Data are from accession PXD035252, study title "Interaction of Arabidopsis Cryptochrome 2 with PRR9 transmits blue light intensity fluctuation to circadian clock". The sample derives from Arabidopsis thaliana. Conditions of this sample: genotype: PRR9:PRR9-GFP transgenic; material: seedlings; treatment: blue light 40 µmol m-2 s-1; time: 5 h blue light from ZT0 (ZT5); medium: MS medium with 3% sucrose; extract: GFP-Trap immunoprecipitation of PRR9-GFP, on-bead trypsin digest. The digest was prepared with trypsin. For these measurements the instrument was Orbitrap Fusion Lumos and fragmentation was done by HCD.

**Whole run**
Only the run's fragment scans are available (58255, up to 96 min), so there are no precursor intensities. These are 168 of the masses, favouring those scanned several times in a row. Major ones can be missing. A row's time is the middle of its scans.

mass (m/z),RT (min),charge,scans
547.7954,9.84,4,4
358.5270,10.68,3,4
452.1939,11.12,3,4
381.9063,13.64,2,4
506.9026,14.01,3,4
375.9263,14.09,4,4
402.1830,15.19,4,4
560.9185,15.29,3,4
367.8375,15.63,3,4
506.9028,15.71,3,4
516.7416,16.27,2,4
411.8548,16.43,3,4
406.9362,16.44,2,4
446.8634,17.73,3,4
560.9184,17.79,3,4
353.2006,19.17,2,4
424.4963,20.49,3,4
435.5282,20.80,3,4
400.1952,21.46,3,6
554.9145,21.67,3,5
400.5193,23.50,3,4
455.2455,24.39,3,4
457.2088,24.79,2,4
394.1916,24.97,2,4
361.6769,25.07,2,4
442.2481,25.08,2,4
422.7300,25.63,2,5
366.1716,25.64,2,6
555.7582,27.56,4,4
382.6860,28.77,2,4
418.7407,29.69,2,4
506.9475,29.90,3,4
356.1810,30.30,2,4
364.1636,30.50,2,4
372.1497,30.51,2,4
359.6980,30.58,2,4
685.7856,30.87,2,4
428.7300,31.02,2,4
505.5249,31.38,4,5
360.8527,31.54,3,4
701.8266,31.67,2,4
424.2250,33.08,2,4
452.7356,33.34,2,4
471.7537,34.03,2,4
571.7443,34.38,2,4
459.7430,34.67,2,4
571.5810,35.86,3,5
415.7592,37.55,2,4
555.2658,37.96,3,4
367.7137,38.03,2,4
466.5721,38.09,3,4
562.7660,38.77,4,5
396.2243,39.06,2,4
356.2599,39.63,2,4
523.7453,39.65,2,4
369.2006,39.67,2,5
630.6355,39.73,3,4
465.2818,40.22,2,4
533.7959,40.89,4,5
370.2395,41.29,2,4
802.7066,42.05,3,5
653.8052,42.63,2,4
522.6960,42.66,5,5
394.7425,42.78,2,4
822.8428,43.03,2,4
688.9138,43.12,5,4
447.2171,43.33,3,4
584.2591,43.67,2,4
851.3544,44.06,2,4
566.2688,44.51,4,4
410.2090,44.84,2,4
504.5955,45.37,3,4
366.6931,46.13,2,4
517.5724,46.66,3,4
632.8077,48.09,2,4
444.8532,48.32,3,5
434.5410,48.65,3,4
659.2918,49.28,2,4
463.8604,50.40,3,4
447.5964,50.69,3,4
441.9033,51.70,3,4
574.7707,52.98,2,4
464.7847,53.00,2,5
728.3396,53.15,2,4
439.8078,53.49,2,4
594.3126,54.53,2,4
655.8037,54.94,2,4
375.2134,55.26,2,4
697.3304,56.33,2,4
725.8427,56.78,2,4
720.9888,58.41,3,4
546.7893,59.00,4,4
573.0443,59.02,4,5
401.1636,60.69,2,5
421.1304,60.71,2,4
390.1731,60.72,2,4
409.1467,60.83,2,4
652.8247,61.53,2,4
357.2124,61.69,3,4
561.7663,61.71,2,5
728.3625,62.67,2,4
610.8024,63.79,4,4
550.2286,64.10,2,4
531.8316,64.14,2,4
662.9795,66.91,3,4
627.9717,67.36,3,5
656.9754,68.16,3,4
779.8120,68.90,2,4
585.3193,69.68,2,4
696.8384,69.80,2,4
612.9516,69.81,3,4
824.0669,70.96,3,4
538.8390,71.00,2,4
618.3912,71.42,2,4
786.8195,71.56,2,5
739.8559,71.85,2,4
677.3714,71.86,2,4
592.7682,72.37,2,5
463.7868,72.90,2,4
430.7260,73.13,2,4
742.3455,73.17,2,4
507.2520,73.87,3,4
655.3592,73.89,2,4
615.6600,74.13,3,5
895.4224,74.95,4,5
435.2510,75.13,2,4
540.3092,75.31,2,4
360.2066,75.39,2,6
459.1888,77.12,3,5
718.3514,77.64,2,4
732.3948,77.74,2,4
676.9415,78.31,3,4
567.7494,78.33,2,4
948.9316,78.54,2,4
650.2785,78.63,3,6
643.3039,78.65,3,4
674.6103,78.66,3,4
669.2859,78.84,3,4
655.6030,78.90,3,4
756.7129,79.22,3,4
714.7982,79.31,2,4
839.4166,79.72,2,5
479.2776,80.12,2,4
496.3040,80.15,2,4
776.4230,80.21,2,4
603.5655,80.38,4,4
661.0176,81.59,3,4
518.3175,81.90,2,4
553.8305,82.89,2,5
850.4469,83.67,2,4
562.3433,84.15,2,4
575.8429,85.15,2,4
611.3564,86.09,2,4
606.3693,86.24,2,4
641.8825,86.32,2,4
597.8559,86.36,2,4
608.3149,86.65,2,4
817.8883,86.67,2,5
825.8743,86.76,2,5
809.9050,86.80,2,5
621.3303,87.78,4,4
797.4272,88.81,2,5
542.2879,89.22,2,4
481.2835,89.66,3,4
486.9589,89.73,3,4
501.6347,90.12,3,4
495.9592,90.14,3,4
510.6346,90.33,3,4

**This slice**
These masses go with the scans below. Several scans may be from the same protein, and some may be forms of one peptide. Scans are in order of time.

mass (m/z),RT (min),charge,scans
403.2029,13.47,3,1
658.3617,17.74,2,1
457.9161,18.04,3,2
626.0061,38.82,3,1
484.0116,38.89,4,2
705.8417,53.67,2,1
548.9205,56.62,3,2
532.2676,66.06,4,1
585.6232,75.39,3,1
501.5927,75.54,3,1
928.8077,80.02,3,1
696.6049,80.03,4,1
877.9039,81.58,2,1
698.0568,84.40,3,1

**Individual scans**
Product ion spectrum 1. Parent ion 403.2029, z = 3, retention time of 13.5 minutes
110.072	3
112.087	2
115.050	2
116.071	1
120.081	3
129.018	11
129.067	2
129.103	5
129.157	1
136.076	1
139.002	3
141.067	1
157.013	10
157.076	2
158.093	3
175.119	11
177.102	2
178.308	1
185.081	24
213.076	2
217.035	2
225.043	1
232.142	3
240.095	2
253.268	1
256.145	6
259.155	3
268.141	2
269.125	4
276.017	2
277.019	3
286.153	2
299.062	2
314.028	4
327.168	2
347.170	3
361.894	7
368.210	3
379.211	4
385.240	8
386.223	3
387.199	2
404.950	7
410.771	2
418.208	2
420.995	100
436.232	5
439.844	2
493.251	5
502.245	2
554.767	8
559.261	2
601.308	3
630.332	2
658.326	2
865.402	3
Potential peptides:
  VSRSGGGGGGGFGR | 99%
Annotated peaks: 175.119 is y1+ +R; 232.142 is y2+ +G; 379.211 is y3+ +F; 436.232 is y4+ +G; 493.251 is y5+ +G; 865.402 is y11+; 554.767 is y13++ +SR; 601.308 is b7+; 658.326 is b8+ +G; 158.093 is y1-NH3+; 502.245 is y12-H2O++; 630.332 is a8+; 112.087 is imm R-NH3; 120.081 is imm F

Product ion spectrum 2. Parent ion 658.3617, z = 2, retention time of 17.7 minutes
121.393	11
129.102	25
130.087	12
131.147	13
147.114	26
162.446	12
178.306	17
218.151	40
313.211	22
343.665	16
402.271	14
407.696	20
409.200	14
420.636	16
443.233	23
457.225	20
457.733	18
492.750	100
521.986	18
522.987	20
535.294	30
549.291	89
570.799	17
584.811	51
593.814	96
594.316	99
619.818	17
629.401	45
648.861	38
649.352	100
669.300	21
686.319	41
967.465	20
Potential peptides:
  RREEDQVALAK selected as M+1 | 99%
Annotated peaks: 147.114 is y1+ +K; 218.151 is y2+ +A; 402.271 is y4+ +AL; 629.401 is y6+ +QV; 313.211 is b2+ +RR; 686.319 is b5+ +EED; 343.665 is b5++; 407.696 is b6++ +Q; 457.225 is b7++ +V; 492.750 is b8++ +A; 549.291 is b9++ +L; 584.811 is b10++ +A; 129.102 is y1-H2O+; 130.087 is y1-NH3+; 669.300 is b5-NH3+; 967.465 is b8-NH3+; 648.861 is parent-H2O++; 649.352 is parent-NH3++

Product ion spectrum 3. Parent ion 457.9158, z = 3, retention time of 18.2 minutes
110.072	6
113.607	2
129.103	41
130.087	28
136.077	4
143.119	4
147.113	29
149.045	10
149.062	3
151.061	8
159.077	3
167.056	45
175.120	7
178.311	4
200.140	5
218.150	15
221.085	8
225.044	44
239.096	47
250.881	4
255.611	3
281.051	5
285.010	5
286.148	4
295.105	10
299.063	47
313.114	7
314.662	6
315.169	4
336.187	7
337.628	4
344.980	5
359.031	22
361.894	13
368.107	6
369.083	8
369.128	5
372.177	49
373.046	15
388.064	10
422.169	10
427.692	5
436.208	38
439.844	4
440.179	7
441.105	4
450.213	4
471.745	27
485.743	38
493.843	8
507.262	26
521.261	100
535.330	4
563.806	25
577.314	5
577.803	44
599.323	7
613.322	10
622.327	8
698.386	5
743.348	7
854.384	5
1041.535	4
Potential peptides:
  [Carbamidomethyl]-RREEDQVALAK | 30%
  RREE[Carbamidomethyl]DQVALAK | 15%
  RRE[Carbamidomethyl]EDQVALAK | 15%
  anything else | 40%
The peaks do not settle the modification site.
Annotated peaks (top candidate): 147.113 is y1+ +K; 218.150 is y2+ +A; 314.662 is b4++; 743.348 is b5+ +D; 372.177 is b5++; 436.208 is b6++ +Q; 485.743 is b7++ +V; 521.261 is b8++ +A; 577.803 is b9++ +L; 613.322 is b10++ +A; 129.103 is y1-H2O+; 130.087 is y1-NH3+; 200.140 is y2-H2O+; 854.384 is b6-NH3+; 427.692 is b6-NH3++

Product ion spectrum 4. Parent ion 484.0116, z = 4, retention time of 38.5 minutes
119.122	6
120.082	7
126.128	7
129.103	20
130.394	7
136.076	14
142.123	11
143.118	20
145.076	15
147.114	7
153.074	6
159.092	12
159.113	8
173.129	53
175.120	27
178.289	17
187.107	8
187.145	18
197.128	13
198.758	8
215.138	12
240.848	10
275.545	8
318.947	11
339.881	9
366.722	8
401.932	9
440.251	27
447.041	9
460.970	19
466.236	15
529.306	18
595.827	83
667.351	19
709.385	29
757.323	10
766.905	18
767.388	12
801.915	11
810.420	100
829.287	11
Potential peptides:
  ITVSDNLPVDRH[Carbamidomethyl]PEKR | 70%
  anything else | 30%
Annotated peaks: 175.120 is y1+ +R; 529.306 is y4+ +PEK; 440.251 is y6++ +RH[Carbamidomethyl]; 595.827 is y9++ +PVD; 709.385 is y11++ +NL; 766.905 is y12++ +D; 810.420 is y13++ +S; 215.138 is b2+ +IT; 801.915 is y13-NH3++; 197.128 is b2-H2O+; 187.145 is a2+; 159.113 is int VS-CO; 187.107 is int VS

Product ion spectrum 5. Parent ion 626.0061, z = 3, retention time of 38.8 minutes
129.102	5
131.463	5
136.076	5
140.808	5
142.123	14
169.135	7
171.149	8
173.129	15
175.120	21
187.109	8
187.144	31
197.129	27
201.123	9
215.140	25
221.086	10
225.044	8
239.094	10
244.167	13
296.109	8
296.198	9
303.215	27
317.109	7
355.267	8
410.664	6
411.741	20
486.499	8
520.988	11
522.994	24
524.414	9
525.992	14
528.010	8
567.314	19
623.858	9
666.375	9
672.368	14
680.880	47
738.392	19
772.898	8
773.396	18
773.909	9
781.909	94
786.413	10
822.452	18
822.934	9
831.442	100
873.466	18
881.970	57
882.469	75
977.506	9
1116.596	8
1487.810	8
Potential peptides:
  ITVSDNLPVDRHPEKR | 99%
Annotated peaks: 175.120 is y1+ +R; 303.215 is y2+ +K; 666.375 is y5+ +HPE; 411.741 is y6++ +R; 567.314 is y9++ +PVD; 623.858 is y10++ +L; 680.880 is y11++ +N; 738.392 is y12++ +D; 781.909 is y13++ +S; 831.442 is y14++ +V; 881.970 is y15++ +T; 215.140 is b2+ +IT; 1116.596 is y9-NH3+; 672.368 is y11-NH3++; 772.898 is y13-H2O++; 773.396 is y13-NH3++; 822.934 is y14-NH3++; 197.129 is b2-H2O+; 296.198 is b3-H2O+; 187.144 is a2+; 173.129 is int TV-CO; 187.109 is int VS; 201.123 is int TV; 317.109 is int SDN; 882.469 is y15++ 13C

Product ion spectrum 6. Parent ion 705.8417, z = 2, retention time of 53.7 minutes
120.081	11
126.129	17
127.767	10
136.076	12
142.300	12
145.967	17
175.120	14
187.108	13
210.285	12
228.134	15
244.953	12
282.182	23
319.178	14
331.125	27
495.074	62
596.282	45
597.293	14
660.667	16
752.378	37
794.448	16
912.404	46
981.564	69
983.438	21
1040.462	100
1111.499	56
Potential peptides:
  VSLAGAC[Carbamidomethyl]GVGGYGSR | 99%
Annotated peaks: 175.120 is y1+ +R; 319.178 is y3+ +GS; 596.282 is y6+ +GGY; 752.378 is y8+ +GV; 912.404 is y9+ +C[Carbamidomethyl]; 983.438 is y10+ +A; 1040.462 is y11+ +G; 1111.499 is y12+ +A; 187.108 is b2+ +VS; 282.182 is b3-H2O+; 136.076 is imm Y

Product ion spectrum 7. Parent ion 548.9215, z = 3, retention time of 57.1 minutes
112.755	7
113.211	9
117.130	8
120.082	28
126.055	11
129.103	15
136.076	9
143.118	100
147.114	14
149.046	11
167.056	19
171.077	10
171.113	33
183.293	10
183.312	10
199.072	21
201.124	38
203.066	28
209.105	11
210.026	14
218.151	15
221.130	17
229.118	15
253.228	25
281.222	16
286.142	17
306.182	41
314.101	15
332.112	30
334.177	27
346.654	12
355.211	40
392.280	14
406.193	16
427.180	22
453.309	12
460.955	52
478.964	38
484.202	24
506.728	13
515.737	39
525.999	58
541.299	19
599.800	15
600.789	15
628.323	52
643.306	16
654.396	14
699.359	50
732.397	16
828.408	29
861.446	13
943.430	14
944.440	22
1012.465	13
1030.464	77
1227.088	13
Potential peptides:
  ESDLGISDEASWHAK | 99%
Annotated peaks: 147.114 is y1+ +K; 218.151 is y2+ +A; 355.211 is y3+ +H; 628.323 is y5+ +SW; 699.359 is y6+ +A; 828.408 is y7+ +E; 943.430 is y8+ +D; 1030.464 is y9+ +S; 515.737 is y9++; 600.789 is y11++ +GI; 332.112 is b3+ +ESD; 129.103 is y1-H2O+; 201.124 is y2-NH3+; 406.193 is y7-NH3++; 506.728 is y9-H2O++; 199.072 is b2-H2O+; 314.101 is b3-H2O+; 427.180 is b4-H2O+; 484.202 is b5-H2O+; 286.142 is int DLG

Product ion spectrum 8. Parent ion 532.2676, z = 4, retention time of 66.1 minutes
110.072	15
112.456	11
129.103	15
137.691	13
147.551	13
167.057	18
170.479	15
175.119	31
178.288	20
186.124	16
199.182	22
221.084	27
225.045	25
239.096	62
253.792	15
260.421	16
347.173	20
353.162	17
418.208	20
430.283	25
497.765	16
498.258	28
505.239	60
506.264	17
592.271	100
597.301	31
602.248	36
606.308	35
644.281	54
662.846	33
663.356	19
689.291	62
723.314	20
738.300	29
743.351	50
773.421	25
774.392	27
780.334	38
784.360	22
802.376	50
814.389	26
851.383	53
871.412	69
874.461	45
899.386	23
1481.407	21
Potential peptides:
  TNRDDSLIEAHTVDEALAR | 99%
Annotated peaks: 175.119 is y1+ +R; 430.283 is y4+ +ALA; 773.421 is y7+ +VDE; 874.461 is y8+ +T; 506.264 is y9++ +H; 606.308 is y11++ +EA; 662.846 is y12++ +I; 602.248 is b5+; 689.291 is b6+ +S; 802.376 is b7+ +L; 418.208 is b11+++; 784.360 is b14++ +TVD; 597.301 is y11-H2O++; 110.072 is imm H

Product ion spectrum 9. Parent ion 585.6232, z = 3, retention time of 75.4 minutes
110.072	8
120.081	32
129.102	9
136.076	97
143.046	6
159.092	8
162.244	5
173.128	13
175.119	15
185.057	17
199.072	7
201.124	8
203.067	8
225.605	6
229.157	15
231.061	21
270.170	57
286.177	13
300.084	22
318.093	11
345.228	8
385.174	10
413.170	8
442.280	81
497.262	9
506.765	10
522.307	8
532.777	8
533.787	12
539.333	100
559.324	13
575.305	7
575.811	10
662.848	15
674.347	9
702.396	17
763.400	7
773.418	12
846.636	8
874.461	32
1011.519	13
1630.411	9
Relative to scan 8, this peptide measures about 371.19 Da lighter. The peaks in common include that scan's y1+, y7+, y8+ and y12++. Shifted by that mass: that scan's b5+ to 231.061 (b2+ here), b6+ to 318.093 (b3+ here).
Potential peptides:
  DDSLIEAHTVDEALAR | 99%
Annotated peaks: 175.119 is y1+ +R; 559.324 is y5+; 674.347 is y6+ +D; 773.418 is y7+ +V; 874.461 is y8+ +T; 1011.519 is y9+ +H; 662.848 is y12++ +IEA; 231.061 is b2+ +DD; 318.093 is b3+ +S; 497.262 is y9-H2O++; 532.777 is y10-H2O++; 300.084 is b3-H2O+; 413.170 is b4-H2O+; 203.067 is a2+; 110.072 is imm H

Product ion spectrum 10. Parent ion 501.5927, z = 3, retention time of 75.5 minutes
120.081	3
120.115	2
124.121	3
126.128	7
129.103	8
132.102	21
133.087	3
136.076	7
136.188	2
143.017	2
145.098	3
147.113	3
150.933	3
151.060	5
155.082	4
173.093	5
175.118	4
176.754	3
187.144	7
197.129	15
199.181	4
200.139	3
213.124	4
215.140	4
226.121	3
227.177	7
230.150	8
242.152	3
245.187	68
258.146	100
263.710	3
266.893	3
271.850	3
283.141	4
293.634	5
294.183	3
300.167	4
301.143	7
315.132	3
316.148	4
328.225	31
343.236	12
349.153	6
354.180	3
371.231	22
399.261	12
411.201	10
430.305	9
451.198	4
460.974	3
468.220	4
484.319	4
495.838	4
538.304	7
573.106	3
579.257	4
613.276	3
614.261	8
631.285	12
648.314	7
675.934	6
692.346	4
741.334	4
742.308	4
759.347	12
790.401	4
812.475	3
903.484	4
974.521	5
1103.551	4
Potential peptides:
  LTANEALDHPFFK | 90%
Annotated peaks: 147.113 is y1+ +K; 294.183 is y2+ +F; 538.304 is y4+ +PF; 790.401 is y6+ +DH; 903.484 is y7+ +L; 974.521 is y8+ +A; 1103.551 is y9+ +E; 215.140 is b2+ +LT; 129.103 is y1-H2O+; 197.129 is b2-H2O+; 187.144 is a2+; 120.081 is imm F

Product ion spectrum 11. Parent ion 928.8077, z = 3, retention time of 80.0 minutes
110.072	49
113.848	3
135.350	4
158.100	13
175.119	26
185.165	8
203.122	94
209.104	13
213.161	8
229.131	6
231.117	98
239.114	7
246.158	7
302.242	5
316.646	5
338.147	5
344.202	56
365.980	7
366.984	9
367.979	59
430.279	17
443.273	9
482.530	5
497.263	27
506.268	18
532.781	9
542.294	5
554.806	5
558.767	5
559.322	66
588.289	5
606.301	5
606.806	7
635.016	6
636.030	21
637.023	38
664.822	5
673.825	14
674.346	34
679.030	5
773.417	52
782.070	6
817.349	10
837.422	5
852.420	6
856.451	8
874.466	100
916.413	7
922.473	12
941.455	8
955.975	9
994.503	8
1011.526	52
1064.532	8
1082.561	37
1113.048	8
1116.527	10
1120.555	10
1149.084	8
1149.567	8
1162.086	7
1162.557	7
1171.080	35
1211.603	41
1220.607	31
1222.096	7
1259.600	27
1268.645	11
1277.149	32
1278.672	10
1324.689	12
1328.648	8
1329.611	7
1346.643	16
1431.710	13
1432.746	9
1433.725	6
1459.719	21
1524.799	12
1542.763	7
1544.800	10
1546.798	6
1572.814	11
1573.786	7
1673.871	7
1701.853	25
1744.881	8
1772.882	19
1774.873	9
Potential peptides:
  MVLVTNTNRDDSLIEAHTVDEALAR selected as M+1 | 99%
Annotated peaks: 175.119 is y1+ +R; 246.158 is y2+ +A; 430.279 is y4+ +AL; 559.322 is y5+ +E; 674.346 is y6+ +D; 773.417 is y7+ +V; 874.466 is y8+ +T; 1011.526 is y9+ +H; 506.268 is y9++; 1082.561 is y10+ +A; 1211.603 is y11+ +E; 606.301 is y11++; 1324.689 is y12+ +I; 1524.799 is y14+ +SL; 955.975 is y17++ +RDD; 1120.555 is y20++ +NTN; 1171.080 is y21++ +T; 1220.607 is y22++ +V; 1277.149 is y23++ +L; 231.117 is b2+ +MV; 344.202 is b3+ +L; 443.273 is b4+ +V; 1259.600 is b11+; 1346.643 is b12+ +S; 673.825 is b12++; 1459.719 is b13+ +L; 1572.814 is b14+ +I; 1701.853 is b15+ +E; 1772.882 is b16+ +A; 1113.048 is b20++; 229.131 is y2-NH3+; 542.294 is y5-NH3+; 856.451 is y8-H2O+; 994.503 is y9-NH3+; 497.263 is y9-H2O++; 532.781 is y10-H2O++; 1162.086 is y21-H2O++; 1162.557 is y21-NH3++; 1268.645 is y23-NH3++; 1328.648 is b12-H2O+; 1329.611 is b12-NH3+; 664.822 is b12-H2O++; 203.122 is a2+; 922.473 is parent-H2O+++; 185.165 is int VL-CO; 209.104 is int AH; 213.161 is int VL; 239.114 is int HT; 338.147 is int EAH; 110.072 is imm H; 606.806 is y11++ 13C

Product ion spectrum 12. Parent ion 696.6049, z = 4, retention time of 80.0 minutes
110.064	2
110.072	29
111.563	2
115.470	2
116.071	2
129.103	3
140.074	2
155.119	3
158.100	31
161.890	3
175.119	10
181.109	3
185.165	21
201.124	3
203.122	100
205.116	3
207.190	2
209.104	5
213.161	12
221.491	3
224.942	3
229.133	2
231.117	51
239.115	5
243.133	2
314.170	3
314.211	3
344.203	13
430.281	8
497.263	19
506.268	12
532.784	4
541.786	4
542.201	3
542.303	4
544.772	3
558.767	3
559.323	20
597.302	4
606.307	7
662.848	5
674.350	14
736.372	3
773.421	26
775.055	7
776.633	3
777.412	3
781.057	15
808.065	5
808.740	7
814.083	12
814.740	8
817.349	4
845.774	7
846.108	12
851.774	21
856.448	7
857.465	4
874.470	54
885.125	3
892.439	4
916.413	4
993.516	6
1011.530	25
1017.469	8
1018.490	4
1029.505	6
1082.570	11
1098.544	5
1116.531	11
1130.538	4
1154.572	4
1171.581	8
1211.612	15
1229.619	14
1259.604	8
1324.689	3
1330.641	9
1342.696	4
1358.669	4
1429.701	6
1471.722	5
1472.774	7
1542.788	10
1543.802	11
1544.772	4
Against scan 8, this peptide measures about 657.35 Da heavier. Recurring here: that scan's y1+, y4+, y7+, y8+, y9++, y11++ and y12++. Shifted by that mass: that scan's b5+ to 1259.604 (b11+ here).
Potential peptides:
  MVLVTNTNRDDSLIEAHTVDEALAR | 99%
Annotated peaks: 175.119 is y1+ +R; 430.281 is y4+ +ALA; 559.323 is y5+ +E; 674.350 is y6+ +D; 773.421 is y7+ +V; 874.470 is y8+ +T; 1011.530 is y9+ +H; 506.268 is y9++; 1082.570 is y10+ +A; 541.786 is y10++; 1211.612 is y11+ +E; 606.307 is y11++; 1324.689 is y12+ +I; 662.848 is y12++; 781.057 is y21+++; 814.083 is y22+++ +V; 851.774 is y23+++ +L; 231.117 is b2+ +MV; 344.203 is b3+ +L; 1259.604 is b11+; 229.133 is y2-NH3+; 542.303 is y5-NH3+; 856.448 is y8-H2O+; 993.516 is y9-H2O+; 497.263 is y9-H2O++; 532.784 is y10-H2O++; 597.302 is y11-H2O++; 203.122 is a2+; 181.109 is int AH-CO; 185.165 is int VL-CO; 201.124 is int VT; 209.104 is int AH; 213.161 is int VL; 239.115 is int HT; 243.133 is int IE; 314.211 is int LVT; 110.072 is imm H

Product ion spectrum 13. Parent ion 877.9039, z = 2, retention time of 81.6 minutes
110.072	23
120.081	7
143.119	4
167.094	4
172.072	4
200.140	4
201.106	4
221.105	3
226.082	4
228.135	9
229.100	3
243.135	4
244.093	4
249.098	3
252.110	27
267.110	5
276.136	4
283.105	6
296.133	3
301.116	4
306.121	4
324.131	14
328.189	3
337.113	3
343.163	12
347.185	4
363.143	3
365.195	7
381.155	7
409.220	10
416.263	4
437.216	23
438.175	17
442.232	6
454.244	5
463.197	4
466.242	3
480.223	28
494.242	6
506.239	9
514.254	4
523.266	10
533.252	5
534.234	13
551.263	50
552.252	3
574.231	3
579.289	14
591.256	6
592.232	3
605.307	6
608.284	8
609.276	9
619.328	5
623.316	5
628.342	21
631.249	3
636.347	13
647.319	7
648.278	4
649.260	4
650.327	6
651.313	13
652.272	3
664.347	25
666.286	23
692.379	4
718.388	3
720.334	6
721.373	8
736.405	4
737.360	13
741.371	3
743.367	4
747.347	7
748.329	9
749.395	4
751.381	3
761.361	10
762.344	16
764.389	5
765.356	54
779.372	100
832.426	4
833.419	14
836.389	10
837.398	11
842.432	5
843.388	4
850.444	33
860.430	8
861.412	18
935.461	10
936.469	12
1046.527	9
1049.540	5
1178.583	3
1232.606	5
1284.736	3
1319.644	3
Potential peptides:
  SSSSSSWGFVDPDLQR | 80%
  anything else | 20%
Annotated peaks: 416.263 is y3+ +LQR; 628.342 is y5+ +PD; 743.367 is y6+ +D; 842.432 is y7+ +V; 1046.527 is y9+ +GF; 1232.606 is y10+ +W; 1319.644 is y11+ +S; 747.347 is y13++ +SS; 514.254 is y4-NH3+; 608.284 is y10-NH3++; 651.313 is y11-H2O++; 244.093 is b3-H2O+; 120.081 is imm F

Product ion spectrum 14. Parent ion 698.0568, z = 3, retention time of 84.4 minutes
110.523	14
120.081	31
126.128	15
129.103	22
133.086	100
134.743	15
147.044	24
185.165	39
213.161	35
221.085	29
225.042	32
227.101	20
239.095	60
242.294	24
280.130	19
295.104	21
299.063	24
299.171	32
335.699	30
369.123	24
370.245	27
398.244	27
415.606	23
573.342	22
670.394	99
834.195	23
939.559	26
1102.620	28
Potential peptides:
  VLNLADNHLYGVIPPSITR | 90%
Annotated peaks: 573.342 is y5+; 670.394 is y6+ +P; 335.699 is y6++; 939.559 is y9+ +GVI; 1102.620 is y10+ +Y; 213.161 is b2+ +VL; 185.165 is a2+; 299.171 is int NLA

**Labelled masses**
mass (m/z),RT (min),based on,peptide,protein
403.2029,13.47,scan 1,VSRSGGGGGGGFGR,"KRT5 of Homo sapiens (or a close relative), a contaminant"
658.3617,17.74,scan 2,RREEDQVALAK selected as M+1,Coiled-coil domain-containing protein (A0A654EL43)
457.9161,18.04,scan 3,[Carbamidomethyl]-RREEDQVALAK (only a guess),"Coiled-coil domain-containing protein (A0A654EL43), if the peptide is right"
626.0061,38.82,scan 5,ITVSDNLPVDRHPEKR,Coiled-coil domain-containing protein (A0A654EL43)
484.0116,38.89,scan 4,ITVSDNLPVDRH[Carbamidomethyl]PEKR (uncertain),"Coiled-coil domain-containing protein (A0A654EL43), if the peptide is right"
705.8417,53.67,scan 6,VSLAGAC[Carbamidomethyl]GVGGYGSR,"KRT5 of Homo sapiens (or a close relative), a contaminant"
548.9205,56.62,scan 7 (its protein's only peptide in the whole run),ESDLGISDEASWHAK,At3g47120 (rests on one peptide)
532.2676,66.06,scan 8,TNRDDSLIEAHTVDEALAR,Coiled-coil domain-containing protein (A0A654EL43)
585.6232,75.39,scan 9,DDSLIEAHTVDEALAR,Coiled-coil domain-containing protein (A0A654EL43)
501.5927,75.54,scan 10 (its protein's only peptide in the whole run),LTANEALDHPFFK,AFC3 (rests on one peptide)
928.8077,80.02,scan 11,MVLVTNTNRDDSLIEAHTVDEALAR selected as M+1,Coiled-coil domain-containing protein (A0A654EL43)
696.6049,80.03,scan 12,MVLVTNTNRDDSLIEAHTVDEALAR,Coiled-coil domain-containing protein (A0A654EL43)
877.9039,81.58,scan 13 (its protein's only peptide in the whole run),SSSSSSWGFVDPDLQR (uncertain),"DUF3511 domain protein (DUF3511) (A0A1P8B2T9), if the peptide is right (rests on one peptide)"
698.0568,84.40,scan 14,VLNLADNHLYGVIPPSITR,Leucine-rich repeat-containing N-terminal plant-type domain-containing protein (A0A5S9Y5U7)

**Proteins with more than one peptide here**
- Scans 1 and 6: 2 peptides of Keratin, type II cytoskeletal 5 (KRT5, P13647, Homo sapiens), a common contaminant. These scans cover residues 35-63 of its 590 residues.
- Scans 2, 5, 8, 9, 11 and 12: 5 peptides of Coiled-coil domain-containing protein (At1g16210, A0A654EL43). These scans cover residues 109-119 and 140-180 of its 234 residues. Scans 3 and 4 may belong here too.